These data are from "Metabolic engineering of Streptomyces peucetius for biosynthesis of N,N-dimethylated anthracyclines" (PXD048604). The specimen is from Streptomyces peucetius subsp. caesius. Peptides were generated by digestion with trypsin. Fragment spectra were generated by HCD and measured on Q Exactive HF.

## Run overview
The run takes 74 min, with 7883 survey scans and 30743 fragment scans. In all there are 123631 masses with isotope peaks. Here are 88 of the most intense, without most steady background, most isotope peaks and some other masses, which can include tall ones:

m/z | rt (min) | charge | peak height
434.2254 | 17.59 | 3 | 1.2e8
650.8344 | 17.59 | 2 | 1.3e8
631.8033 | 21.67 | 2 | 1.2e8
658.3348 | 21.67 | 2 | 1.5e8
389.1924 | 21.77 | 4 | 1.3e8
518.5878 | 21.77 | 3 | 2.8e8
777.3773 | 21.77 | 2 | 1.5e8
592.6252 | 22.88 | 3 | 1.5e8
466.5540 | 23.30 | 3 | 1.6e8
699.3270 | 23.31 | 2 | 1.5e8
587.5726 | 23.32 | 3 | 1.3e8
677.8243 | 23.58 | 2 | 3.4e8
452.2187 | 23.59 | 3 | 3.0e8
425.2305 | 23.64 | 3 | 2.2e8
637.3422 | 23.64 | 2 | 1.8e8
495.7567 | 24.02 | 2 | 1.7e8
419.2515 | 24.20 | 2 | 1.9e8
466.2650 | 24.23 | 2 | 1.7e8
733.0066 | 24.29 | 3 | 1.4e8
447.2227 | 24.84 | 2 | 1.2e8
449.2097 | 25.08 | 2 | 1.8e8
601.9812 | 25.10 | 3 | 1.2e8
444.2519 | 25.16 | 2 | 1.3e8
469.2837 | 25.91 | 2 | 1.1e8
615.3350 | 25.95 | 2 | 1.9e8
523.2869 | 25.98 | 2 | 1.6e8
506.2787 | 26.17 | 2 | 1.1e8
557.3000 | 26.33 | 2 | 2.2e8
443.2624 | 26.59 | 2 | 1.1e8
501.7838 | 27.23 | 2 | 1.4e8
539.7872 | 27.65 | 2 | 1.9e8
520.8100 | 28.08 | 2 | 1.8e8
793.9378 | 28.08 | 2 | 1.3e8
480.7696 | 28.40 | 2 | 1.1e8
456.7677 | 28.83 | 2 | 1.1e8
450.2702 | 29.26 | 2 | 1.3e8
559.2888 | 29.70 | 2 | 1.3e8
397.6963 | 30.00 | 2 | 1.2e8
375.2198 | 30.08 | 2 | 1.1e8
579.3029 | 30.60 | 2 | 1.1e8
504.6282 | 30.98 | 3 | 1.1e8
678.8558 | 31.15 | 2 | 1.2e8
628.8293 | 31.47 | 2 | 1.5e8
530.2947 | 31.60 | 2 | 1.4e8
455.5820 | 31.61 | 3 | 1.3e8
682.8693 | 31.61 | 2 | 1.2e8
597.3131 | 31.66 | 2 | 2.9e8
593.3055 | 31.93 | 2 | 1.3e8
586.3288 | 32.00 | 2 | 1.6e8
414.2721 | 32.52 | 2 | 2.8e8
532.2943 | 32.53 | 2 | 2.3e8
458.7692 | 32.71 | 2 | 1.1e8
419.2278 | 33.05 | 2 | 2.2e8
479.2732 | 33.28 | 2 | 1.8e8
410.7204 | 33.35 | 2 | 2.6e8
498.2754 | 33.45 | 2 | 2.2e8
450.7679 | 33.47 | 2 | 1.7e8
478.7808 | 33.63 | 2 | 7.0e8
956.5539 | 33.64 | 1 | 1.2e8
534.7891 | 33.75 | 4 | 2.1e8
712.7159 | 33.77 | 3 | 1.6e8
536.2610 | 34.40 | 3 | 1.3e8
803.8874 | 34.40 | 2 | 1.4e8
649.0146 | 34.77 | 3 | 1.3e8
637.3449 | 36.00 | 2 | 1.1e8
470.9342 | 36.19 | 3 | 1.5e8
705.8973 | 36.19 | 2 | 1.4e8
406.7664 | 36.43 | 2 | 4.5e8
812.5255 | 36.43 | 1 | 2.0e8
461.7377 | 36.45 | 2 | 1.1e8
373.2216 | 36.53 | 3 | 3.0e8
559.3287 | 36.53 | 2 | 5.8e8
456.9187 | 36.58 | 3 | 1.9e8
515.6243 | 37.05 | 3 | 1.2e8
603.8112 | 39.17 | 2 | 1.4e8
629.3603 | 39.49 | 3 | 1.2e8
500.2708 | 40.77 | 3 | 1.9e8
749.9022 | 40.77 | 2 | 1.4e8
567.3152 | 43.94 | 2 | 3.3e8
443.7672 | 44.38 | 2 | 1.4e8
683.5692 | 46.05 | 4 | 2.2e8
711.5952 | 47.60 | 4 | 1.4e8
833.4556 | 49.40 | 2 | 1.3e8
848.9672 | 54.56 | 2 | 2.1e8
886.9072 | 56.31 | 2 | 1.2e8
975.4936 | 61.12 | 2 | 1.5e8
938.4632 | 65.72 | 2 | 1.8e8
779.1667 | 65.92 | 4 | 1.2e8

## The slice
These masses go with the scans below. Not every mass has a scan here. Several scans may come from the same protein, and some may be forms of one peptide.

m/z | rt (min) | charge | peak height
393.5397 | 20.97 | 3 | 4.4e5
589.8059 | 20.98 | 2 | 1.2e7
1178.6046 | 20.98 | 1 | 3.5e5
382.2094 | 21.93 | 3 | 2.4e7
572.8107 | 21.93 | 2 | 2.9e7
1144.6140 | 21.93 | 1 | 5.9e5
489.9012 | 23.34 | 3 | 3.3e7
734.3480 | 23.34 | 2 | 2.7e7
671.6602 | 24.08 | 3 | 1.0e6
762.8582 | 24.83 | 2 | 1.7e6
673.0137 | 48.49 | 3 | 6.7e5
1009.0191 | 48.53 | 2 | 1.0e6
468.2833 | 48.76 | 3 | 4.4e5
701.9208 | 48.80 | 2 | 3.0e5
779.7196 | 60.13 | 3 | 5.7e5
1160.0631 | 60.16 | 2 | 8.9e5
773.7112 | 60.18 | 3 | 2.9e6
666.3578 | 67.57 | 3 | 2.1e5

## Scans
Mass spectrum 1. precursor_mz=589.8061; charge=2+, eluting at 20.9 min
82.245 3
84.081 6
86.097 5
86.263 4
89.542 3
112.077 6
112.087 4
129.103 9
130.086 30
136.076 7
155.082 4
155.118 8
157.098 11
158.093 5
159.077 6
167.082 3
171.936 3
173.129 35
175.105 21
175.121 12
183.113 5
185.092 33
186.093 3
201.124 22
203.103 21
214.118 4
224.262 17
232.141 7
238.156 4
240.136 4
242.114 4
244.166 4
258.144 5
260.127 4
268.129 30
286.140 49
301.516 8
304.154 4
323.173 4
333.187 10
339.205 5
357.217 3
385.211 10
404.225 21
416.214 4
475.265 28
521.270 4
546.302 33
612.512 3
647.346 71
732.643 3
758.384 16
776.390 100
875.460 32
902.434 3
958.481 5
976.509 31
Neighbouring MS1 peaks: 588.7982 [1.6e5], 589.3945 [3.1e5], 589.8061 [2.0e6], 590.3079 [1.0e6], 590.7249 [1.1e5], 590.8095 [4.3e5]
Peak assignments: 175.121 [y1 +R]; 232.141 [y2 +G]; 333.187 [y3 +T]; 404.225 [y4 +A]; 475.265 [y5 +A]; 546.302 [y6 +A]; 647.346 [y7 +T]; 776.390 [y8 +E]; 875.460 [y9 +V]; 976.509 [y10 +T]; 203.103 [b2 +TT]; 304.154 [b3 +T]; 158.093 [y1-NH3]; 758.384 [y8-H2O]; 185.092 [b2-H2O]; 286.140 [b3-H2O]; 385.211 [b4-H2O]; 175.105 [a2]; 159.077 [int(TG)]; 173.129 [int(TV-CO)]; 183.113 [int(TV-H2O)]; 201.124 [int(TV)]; 214.118 [int(AAA)]; 112.087 [R-NH3 immonium]
Peptide call: TTTVETAAATGR [99%]
From: ATP synthase subunit beta (atpD, A0ABY6IBQ4)

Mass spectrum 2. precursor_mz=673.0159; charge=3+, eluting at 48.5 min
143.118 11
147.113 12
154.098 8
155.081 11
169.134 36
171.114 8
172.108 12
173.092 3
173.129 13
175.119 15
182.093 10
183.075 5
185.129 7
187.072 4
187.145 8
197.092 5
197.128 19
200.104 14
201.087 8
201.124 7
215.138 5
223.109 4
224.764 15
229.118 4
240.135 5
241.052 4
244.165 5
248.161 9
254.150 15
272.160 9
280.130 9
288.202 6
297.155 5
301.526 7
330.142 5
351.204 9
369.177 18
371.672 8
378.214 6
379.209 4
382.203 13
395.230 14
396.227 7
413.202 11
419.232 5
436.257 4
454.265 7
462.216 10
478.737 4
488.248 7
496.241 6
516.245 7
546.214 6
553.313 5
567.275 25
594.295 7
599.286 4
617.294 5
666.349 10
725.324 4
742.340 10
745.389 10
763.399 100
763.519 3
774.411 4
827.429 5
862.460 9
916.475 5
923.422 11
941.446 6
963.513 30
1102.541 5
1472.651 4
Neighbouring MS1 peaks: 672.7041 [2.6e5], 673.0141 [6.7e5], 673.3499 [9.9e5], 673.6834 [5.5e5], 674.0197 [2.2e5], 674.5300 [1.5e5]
Peak assignments: 147.113 [y1 +K]; 248.161 [y2 +T]; 395.230 [y3 +F]; 567.275 [y5 +GD]; 666.349 [y6 +V]; 763.399 [y7 +P]; 382.203 [y7++]; 862.460 [y8 +V]; 963.513 [y9 +T]; 200.104 [b2 +QA]; 297.155 [b3 +P]; 396.227 [b4 +V]; 941.446 [b10]; 745.389 [y7-H2O]; 182.093 [b2-H2O]; 183.075 [b2-NH3]; 280.130 [b3-NH3]; 378.214 [b4-H2O]; 594.295 [b6-H2O]; 923.422 [b10-H2O]; 172.108 [a2]; 143.118 [int(GI-CO)]; 169.134 [int(PV-CO)]; 171.114 [int(GI)]; 173.129 [int(VT-CO)]; 187.145 [int(IT-CO)]; 197.128 [int(PV)]; 201.124 [int(VT)]; 215.138 [int(IT)]; 254.150 [int(PVG)]; 272.160 [int(GIT)]; 330.142 [int(TGNG)]; 369.177 [int(PVGD)]; 413.202 [int(PVTD)]; 516.245 [int(PVGDF)]; 617.294 [int(PVGDFT)]
Peptide call: QAPVTDTGNGITVPVGDFTK [99%]
From: ATP synthase subunit beta (atpD, A0ABY6IBQ4)

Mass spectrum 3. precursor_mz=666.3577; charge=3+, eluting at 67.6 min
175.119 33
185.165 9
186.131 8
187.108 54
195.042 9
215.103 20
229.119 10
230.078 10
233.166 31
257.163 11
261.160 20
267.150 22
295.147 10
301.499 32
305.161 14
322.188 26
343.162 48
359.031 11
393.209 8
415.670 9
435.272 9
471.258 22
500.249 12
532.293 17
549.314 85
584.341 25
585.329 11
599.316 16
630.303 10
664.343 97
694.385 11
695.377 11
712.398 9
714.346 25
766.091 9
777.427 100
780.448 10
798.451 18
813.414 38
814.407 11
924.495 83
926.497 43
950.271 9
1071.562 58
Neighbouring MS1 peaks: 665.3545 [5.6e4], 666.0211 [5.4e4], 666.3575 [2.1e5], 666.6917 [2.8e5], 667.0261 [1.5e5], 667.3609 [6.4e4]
Peak assignments: 175.119 [y1 +R]; 322.188 [y2 +F]; 435.272 [y3 +I]; 549.314 [y4 +N]; 664.343 [y5 +D]; 777.427 [y6 +I]; 924.495 [y7 +F]; 1071.562 [y8 +F]; 215.103 [b2 +DV]; 343.162 [b3 +Q]; 471.258 [b4 +K]; 599.316 [b5 +Q]; 714.346 [b6 +D]; 813.414 [b7 +V]; 926.497 [b8 +L]; 305.161 [y2-NH3]; 532.293 [y4-NH3]; 187.108 [a2]; 229.119 [int(ID)]; 230.078 [int(DN)]; 233.166 [int(LF-CO)]; 257.163 [int(QK)]; 261.160 [int(LF)]; 267.150 [int(FF-CO)]; 295.147 [int(FF)]; 500.249 [int(QKQD)]
Peptide call: DVQKQDVLFFIDNIFR [99%]
From: ATP synthase subunit beta (atpD, A0ABY6IBQ4)

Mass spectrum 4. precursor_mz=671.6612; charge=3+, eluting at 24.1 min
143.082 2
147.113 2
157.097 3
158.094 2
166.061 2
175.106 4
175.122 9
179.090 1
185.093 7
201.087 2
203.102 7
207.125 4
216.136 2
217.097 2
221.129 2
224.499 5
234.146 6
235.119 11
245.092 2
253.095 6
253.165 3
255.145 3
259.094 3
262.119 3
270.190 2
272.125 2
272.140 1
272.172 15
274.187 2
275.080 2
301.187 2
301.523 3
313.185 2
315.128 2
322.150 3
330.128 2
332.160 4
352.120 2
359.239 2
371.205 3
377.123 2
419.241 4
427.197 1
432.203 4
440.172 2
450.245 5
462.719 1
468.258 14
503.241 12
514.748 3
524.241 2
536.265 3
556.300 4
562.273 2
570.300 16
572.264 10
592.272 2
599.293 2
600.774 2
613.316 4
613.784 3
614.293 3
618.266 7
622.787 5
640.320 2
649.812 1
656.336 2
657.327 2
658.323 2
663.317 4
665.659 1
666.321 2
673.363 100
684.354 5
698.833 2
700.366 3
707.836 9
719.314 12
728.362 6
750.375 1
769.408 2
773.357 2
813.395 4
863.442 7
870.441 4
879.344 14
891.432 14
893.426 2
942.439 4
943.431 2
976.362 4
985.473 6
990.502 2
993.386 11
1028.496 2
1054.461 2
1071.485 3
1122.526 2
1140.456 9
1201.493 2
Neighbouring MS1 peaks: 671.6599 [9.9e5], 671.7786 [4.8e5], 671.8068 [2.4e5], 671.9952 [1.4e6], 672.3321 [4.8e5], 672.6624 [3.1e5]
Peak assignments: 147.113 [y1 +K]; 234.146 [y2 +S]; 371.205 [y3 +H]; 468.258 [y4 +P]; 599.293 [y5 +M]; 769.408 [y7 +VA]; 870.441 [y8 +T]; 985.473 [y9 +D]; 1122.526 [y10 +H]; 270.190 [b2 +LR]; 570.300 [b5 +NAN[+0.9840]]; 657.327 [b6 +S]; 728.362 [b7 +A]; 891.432 [b8 +Y]; 1028.496 [b9 +H]; 514.748 [b9++]; 572.264 [b10++ +D]; 622.787 [b11++ +T]; 707.836 [b13++ +VA]; 773.357 [b14++ +M]; 216.136 [y2-H2O]; 450.245 [y4-H2O]; 253.165 [b2-NH3]; 613.784 [b11-H2O++]; 663.317 [b12-H2O++]; 698.833 [b13-H2O++]; 863.442 [a8]; 665.659 [precursor-H2O+++]; 322.150 [int(PHS)]
Peptide call: LRNAN[+0.9840]SAYHDTVAMPHSK [70%]; else LRN[+0.9840]ANSAYHDTVAMPHSK [25%]
These differ only in where the modification sits.

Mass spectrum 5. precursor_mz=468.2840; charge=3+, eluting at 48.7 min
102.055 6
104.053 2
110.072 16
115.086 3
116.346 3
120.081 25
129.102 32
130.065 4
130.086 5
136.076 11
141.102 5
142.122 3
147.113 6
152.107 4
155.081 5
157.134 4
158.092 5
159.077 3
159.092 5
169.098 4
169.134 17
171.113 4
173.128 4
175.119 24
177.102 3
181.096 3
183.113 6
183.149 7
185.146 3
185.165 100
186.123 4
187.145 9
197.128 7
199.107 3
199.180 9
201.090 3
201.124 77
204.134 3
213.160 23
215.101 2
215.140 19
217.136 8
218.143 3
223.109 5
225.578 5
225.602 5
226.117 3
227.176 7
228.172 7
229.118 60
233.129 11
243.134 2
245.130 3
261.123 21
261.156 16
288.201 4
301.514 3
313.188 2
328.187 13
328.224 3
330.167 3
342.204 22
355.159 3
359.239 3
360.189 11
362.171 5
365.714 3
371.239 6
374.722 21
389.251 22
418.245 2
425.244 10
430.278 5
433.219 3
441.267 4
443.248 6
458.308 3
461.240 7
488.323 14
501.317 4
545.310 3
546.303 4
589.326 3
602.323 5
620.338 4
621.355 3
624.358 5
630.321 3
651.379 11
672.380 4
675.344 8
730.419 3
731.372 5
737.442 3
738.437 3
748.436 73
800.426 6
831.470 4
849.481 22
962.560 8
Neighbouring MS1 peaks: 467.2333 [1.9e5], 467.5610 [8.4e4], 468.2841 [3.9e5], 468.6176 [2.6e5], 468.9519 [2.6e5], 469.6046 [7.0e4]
Peak assignments: 147.113 [y1 +K]; 204.134 [y2 +G]; 261.156 [y3 +G]; 389.251 [y4 +K]; 488.323 [y5 +V]; 651.379 [y6 +Y]; 748.436 [y7 +P]; 374.722 [y7++]; 849.481 [y8 +T]; 425.244 [y8++]; 962.560 [y9 +L]; 213.160 [b2 +VI]; 328.187 [b3 +D]; 441.267 [b4 +L]; 129.102 [y1-H2O]; 130.086 [y1-NH3]; 186.123 [y2-H2O]; 371.239 [y4-H2O]; 831.470 [y8-H2O]; 185.165 [a2]; 328.224 [int(LLT)]; 342.204 [int(IDL)]; 360.189 [int(PYV)]; 362.171 [int(TPY)]; 443.248 [int(DLLT)]; 461.240 [int(TPYV)]; 545.310 [int(PYVKG)]; 136.076 [Y immonium]
Peptide call: VIDLLTPYVKGGK [99%]
From: ATP synthase subunit beta (atpD, A0ABY6IBQ4)

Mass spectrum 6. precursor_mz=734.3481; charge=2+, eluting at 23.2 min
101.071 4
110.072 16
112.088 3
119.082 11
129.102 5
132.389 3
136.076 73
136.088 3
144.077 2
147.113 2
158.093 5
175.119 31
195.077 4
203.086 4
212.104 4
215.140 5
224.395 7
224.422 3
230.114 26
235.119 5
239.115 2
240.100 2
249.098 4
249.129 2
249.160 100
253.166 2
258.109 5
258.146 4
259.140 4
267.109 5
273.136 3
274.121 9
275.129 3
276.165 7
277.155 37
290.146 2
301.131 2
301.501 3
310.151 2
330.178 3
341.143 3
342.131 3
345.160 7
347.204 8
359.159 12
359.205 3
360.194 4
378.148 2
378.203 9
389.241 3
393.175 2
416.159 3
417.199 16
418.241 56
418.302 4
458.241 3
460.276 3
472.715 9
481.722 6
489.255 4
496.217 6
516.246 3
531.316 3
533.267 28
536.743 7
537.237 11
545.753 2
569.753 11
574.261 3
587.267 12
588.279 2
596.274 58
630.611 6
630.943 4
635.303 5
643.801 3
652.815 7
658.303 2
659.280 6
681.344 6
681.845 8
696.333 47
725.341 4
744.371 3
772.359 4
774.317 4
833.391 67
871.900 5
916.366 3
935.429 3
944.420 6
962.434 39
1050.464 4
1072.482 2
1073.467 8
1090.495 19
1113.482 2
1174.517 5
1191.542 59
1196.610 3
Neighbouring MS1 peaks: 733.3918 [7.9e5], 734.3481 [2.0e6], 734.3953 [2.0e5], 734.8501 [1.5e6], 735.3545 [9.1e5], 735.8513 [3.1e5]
Peak assignments: 175.119 [y1 +R]; 276.165 [y2 +T]; 347.204 [y3 +A]; 418.241 [y4 +A]; 533.267 [y5 +D]; 696.333 [y6 +Y]; 833.391 [y7 +H]; 417.199 [y7++]; 962.434 [y8 +E]; 481.722 [y8++]; 1090.495 [y9 +Q]; 545.753 [y9++]; 1191.542 [y10 +T]; 596.274 [y10++]; 652.815 [y11++ +I]; 277.155 [b2 +YI]; 378.203 [b3 +T]; 635.303 [b5 +QE]; 772.359 [b6 +H]; 935.429 [b7 +Y]; 1050.464 [b8 +D]; 158.093 [y1-NH3]; 330.178 [y3-NH3]; 516.246 [y5-NH3]; 944.420 [y8-H2O]; 472.715 [y8-H2O++]; 1072.482 [y9-H2O]; 1073.467 [y9-NH3]; 536.743 [y9-H2O++]; 537.237 [y9-NH3++]; 587.267 [y10-H2O++]; 360.194 [b3-H2O]; 1174.517 [b10-H2O]; 249.160 [a2]; 744.371 [a6]; 725.341 [precursor-H2O++]; 212.104 [int(TQ-H2O)]; 215.140 [int(IT)]; 230.114 [int(TQ)]; 239.115 [int(EH-CO)]; 240.100 [int(QE-H2O)]; 249.098 [int(EH-H2O)]; 258.109 [int(QE)]; 267.109 [int(EH)]; 273.136 [int(HY-CO)]; 301.131 [int(HY)]; 359.159 [int(TQE)]; 416.159 [int(HYD)]; 496.217 [int(TQEH)]; 101.071 [Q immonium]; 110.072 [H immonium]; 112.088 [R-NH3 immonium]; 136.076 [Y immonium]
Peptide call: YITQEHYDAATR [99%]
From: ATP synthase subunit beta (atpD, A0ABY6IBQ4)

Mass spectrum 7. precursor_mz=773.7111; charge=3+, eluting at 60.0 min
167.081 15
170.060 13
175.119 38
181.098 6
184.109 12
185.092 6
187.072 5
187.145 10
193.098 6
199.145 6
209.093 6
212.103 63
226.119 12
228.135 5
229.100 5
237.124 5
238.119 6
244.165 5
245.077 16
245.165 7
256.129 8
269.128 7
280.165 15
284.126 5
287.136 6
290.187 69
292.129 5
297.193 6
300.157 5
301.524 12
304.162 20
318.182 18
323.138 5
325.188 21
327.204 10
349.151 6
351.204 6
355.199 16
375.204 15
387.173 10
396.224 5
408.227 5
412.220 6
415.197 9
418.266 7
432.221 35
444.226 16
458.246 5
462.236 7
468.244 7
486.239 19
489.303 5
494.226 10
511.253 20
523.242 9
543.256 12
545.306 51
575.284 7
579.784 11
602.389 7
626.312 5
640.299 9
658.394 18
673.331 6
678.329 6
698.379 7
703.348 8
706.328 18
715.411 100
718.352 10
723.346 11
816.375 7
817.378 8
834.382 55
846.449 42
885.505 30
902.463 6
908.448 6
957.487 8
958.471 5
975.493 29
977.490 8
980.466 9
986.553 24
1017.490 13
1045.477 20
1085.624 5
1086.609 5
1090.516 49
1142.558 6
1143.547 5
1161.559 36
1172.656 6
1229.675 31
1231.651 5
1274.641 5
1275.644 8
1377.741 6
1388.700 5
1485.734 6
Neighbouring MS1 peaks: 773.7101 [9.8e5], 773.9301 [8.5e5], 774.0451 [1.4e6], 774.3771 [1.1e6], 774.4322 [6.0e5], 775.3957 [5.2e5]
Peak assignments: 175.119 [y1 +R]; 304.162 [y2 +E]; 432.221 [y3 +Q]; 545.306 [y4 +L]; 658.394 [y5 +L]; 715.411 [y6 +G]; 846.449 [y7 +M]; 975.493 [y8 +E]; 1090.516 [y9 +D]; 1161.559 [y10 +A]; 1274.641 [y11 +L]; 1485.734 [y13 +PN]; 229.100 [b2 +MP]; 387.173 [b4 +SA]; 486.239 [b5 +V]; 543.256 [b6 +G]; 706.328 [b7 +Y]; 834.382 [b8 +Q]; 1045.477 [b10 +PN]; 287.136 [y2-NH3]; 415.197 [y3-NH3]; 698.379 [y6-NH3]; 957.487 [y8-H2O]; 958.471 [y8-NH3]; 1143.547 [y10-H2O]; 908.448 [y16-H2O++]; 816.375 [b8-H2O]; 458.246 [a5]; 678.329 [a7]; 1017.490 [a10]; 167.081 [int(PS-H2O)]; 184.109 [int(PN-CO)]; 185.092 [int(PS)]; 187.072 [int(AD)]; 212.103 [int(PN)]; 226.119 [int(QP)]; 228.135 [int(NL)]; 238.119 [int(PSA-H2O)]; 245.077 [int(DE)]; 256.129 [int(PSA)]; 292.129 [int(YQ)]; 300.157 [int(LAD)]; 325.188 [int(PNL)]; 349.151 [int(GYQ)]; 355.199 [int(PSAV)]; 396.224 [int(PNLA)]; 412.220 [int(PSAVG)]; 511.253 [int(PNLAD)]; 575.284 [int(PSAVGY)]; 640.299 [int(PNLADE)]
Peptide call: MPSAVGYQPNLADEMGLLQER [99%]
From: ATP synthase subunit beta (atpD, A0ABY6IBQ4)

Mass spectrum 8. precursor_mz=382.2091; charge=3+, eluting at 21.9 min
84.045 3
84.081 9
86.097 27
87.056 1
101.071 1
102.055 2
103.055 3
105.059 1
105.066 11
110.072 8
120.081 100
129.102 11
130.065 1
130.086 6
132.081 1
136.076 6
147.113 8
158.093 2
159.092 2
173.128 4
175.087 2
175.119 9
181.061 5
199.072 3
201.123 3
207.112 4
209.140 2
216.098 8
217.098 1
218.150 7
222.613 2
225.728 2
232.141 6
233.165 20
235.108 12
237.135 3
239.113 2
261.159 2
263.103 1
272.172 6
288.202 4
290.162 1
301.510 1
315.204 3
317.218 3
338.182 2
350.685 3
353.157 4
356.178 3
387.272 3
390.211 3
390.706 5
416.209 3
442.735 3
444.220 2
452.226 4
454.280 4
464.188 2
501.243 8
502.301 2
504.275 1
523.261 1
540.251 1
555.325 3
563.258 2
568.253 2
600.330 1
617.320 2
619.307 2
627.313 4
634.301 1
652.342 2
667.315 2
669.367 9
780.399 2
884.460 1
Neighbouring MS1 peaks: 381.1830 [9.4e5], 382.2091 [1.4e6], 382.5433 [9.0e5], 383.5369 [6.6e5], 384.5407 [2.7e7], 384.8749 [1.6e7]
Peak assignments: 147.113 [y1 +K]; 218.150 [y2 +A]; 317.218 [y3 +V]; 454.280 [y4 +H]; 555.325 [y5 +T]; 669.367 [y6 +N]; 884.460 [y8 +SQ]; 442.735 [y8++]; 261.159 [b2 +FL]; 129.102 [y1-H2O]; 130.086 [y1-NH3]; 201.123 [y2-NH3]; 652.342 [y6-NH3]; 780.399 [y7-NH3]; 390.211 [y7-H2O++]; 390.706 [y7-NH3++]; 233.165 [a2]; 209.140 [int(HV-CO)]; 216.098 [int(SQ)]; 237.135 [int(HV)]; 239.113 [int(TH)]; 338.182 [int(THV)]; 353.157 [int(NTH)]; 452.226 [int(NTHV)]; 84.045 [Q-NH3 immonium]; 84.081 [K-NH3 immonium]; 86.097 [L/I immonium]; 87.056 [N immonium]; 101.071 [Q immonium]; 110.072 [H immonium]; 120.081 [F immonium]
Peptide call: FLSQNTHVAK [99%]
From: ATP synthase subunit beta (atpD, A0ABY6IBQ4)

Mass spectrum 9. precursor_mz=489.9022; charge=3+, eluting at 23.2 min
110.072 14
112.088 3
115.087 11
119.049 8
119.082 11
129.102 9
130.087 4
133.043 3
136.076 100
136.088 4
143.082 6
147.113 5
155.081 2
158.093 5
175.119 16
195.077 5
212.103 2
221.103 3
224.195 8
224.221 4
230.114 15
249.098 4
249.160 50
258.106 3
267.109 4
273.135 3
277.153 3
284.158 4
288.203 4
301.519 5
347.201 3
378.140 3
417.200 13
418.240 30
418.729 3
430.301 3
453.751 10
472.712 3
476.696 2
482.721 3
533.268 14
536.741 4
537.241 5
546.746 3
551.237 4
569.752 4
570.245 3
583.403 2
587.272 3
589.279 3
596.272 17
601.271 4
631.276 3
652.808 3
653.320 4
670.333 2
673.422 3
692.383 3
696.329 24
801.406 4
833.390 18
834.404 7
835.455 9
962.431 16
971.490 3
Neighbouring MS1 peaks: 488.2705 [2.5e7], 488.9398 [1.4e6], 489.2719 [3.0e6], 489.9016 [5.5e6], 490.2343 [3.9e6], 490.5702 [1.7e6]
The same neutral mass as scan 6, in a different charge state and at about the same time. The peaks in common include scan 6's y4, y5, y6, y7, y7++, y8, y10++ and y11++.
Peak assignments: 175.119 [y1 +R]; 347.201 [y3 +AT]; 418.240 [y4 +A]; 533.268 [y5 +D]; 696.329 [y6 +Y]; 833.390 [y7 +H]; 417.200 [y7++]; 962.431 [y8 +E]; 596.272 [y10++ +TQ]; 652.808 [y11++ +I]; 277.153 [b2 +YI]; 158.093 [y1-NH3]; 472.712 [y8-H2O++]; 536.741 [y9-H2O++]; 587.272 [y10-H2O++]; 249.160 [a2]; 115.087 [int(AA-CO)]; 143.082 [int(AA)]; 212.103 [int(TQ-H2O)]; 230.114 [int(TQ)]; 249.098 [int(EH-H2O)]; 258.106 [int(QE)]; 267.109 [int(EH)]; 110.072 [H immonium]; 112.088 [R-NH3 immonium]; 136.076 [Y immonium]; 537.241 [y9-H2O++ 13C]
Peptide call: YITQEHYDAATR [99%]
From: ATP synthase subunit beta (atpD, A0ABY6IBQ4)

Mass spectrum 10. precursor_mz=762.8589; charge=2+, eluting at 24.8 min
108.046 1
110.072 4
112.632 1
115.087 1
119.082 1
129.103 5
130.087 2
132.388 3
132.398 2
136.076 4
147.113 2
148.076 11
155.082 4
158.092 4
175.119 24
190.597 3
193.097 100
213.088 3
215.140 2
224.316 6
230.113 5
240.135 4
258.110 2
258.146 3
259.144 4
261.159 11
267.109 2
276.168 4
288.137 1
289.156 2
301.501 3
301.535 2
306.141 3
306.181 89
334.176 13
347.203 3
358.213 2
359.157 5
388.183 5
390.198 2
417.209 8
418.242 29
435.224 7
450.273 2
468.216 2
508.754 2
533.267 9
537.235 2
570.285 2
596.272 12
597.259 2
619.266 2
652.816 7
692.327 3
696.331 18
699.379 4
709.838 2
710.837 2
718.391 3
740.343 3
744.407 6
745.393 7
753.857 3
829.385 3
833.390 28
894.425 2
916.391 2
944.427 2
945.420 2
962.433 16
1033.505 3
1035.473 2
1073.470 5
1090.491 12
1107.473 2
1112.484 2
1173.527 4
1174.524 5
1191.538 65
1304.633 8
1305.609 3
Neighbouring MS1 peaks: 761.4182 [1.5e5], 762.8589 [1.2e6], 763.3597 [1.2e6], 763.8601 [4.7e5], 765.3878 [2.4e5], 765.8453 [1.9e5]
Against scan 9, this peptide measures about 57.02 Da heavier. Shared peaks include that scan's y3, y4, y5, y6, y7, y8, y10++ and y11++. Shifted by that mass: scan 9's b2 to 334.176.
Peak assignments: 175.119 [y1 +R]; 276.168 [y2 +T]; 347.203 [y3 +A]; 418.242 [y4 +A]; 533.267 [y5 +D]; 696.331 [y6 +Y]; 833.390 [y7 +H]; 962.433 [y8 +E]; 1090.491 [y9 +Q]; 1191.538 [y10 +T]; 596.272 [y10++]; 1304.633 [y11 +I]; 652.816 [y11++]; 334.176 [b2 +[+57.0215]-YI]; 435.224 [b3 +T]; 692.327 [b5 +QE]; 829.385 [b6 +H]; 1107.473 [b8 +YD]; 158.092 [y1-NH3]; 944.427 [y8-H2O]; 1073.470 [y9-NH3]; 537.235 [y9-NH3++]; 1173.527 [y10-H2O]; 1174.524 [y10-NH3]; 417.209 [b3-H2O]; 193.097 [a1]; 306.181 [a2]; 753.857 [precursor-H2O++]; 215.140 [int(IT)]; 230.113 [int(TQ)]; 258.110 [int(QE)]; 267.109 [int(EH)]; 359.157 [int(TQE)]; 110.072 [H immonium]; 136.076 [Y immonium]
Peptide call: [+57.0215]-YITQEHYDAATR [80%]
From: ATP synthase subunit beta (atpD, A0ABY6IBQ4), if the peptide is right

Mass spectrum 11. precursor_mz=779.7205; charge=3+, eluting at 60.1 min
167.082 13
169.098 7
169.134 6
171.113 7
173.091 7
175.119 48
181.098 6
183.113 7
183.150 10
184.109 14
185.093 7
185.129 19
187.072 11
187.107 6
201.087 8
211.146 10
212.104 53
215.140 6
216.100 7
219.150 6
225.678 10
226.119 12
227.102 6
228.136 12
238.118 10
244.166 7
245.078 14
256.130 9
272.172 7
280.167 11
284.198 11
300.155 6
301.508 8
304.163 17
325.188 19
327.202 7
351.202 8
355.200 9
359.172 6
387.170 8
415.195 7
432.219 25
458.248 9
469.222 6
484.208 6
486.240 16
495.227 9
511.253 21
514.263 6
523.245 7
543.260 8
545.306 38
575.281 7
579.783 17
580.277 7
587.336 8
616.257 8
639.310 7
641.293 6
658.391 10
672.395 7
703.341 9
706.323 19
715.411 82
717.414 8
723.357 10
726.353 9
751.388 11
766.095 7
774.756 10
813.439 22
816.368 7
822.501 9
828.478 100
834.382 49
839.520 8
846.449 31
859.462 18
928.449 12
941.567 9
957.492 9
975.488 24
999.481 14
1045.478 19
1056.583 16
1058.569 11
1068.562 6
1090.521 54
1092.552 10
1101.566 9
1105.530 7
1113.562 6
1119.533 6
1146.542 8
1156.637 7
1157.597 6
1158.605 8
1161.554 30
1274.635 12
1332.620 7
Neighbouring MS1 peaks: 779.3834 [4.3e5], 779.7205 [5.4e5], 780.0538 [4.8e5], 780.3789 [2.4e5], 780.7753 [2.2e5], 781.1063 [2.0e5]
Peak assignments: 175.119 [y1 +R]; 304.163 [y2 +E]; 432.219 [y3 +Q]; 545.306 [y4 +L]; 658.391 [y5 +L]; 715.411 [y6 +G]; 846.449 [y7 +M]; 975.488 [y8 +E]; 1090.521 [y9 +D]; 1161.554 [y10 +A]; 1274.635 [y11 +L]; 387.170 [b4]; 486.240 [b5 +V]; 543.260 [b6 +G]; 706.323 [b7 +Y]; 834.382 [b8 +Q]; 415.195 [y3-NH3]; 957.492 [y8-H2O]; 816.368 [b8-H2O]; 228.136 [int(AVG)]; 238.118 [int(PSA-H2O)]; 256.130 [int(PSA)]; 284.198 [int(GLL)]; 300.155 [int(LAD)]; 355.200 [int(PSAV)]; 575.281 [int(PSAVGY)]
Peptide call: MPSAVGYQP[+15.9949]NLADEMGLLQER isolated at M+2 [90%]
From: ATP synthase subunit beta (atpD, A0ABY6IBQ4)

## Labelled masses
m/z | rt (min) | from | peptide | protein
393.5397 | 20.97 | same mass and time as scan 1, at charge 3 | TTTVETAAATGR | atpD
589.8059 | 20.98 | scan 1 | TTTVETAAATGR | atpD
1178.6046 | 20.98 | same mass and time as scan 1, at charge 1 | TTTVETAAATGR | atpD
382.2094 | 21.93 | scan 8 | FLSQNTHVAK | atpD
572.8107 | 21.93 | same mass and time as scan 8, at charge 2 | FLSQNTHVAK | atpD
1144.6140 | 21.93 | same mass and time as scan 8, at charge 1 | FLSQNTHVAK | atpD
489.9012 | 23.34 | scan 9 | YITQEHYDAATR | atpD
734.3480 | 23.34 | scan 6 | YITQEHYDAATR | atpD
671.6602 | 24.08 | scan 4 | LRNAN[+0.9840]SAYHDTVAMPHSK (site uncertain) | -
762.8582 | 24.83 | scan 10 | [+57.0215]-YITQEHYDAATR (uncertain) | atpD, if the peptide is right
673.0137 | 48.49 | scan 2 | QAPVTDTGNGITVPVGDFTK | atpD
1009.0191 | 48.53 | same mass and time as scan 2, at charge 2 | QAPVTDTGNGITVPVGDFTK | atpD
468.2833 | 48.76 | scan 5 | VIDLLTPYVKGGK | atpD
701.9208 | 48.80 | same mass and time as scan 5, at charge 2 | VIDLLTPYVKGGK | atpD
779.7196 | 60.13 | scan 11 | MPSAVGYQP[+15.9949]NLADEMGLLQER isolated at M+2 | atpD
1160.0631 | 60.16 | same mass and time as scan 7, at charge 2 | MPSAVGYQPNLADEMGLLQER | atpD
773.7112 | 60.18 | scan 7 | MPSAVGYQPNLADEMGLLQER | atpD
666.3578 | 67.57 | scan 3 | DVQKQDVLFFIDNIFR | atpD

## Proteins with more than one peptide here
- Scans 1, 2, 3, 5, 6, 7, 8, 9 and 11: 7 peptides of ATP synthase subunit beta (atpD, A0ABY6IBQ4). These scans cover residues 2-13, 81-100, 149-161, 249-264, 279-299, 366-377 and 417-426 of its 480 residues. Scan 10 may belong here too.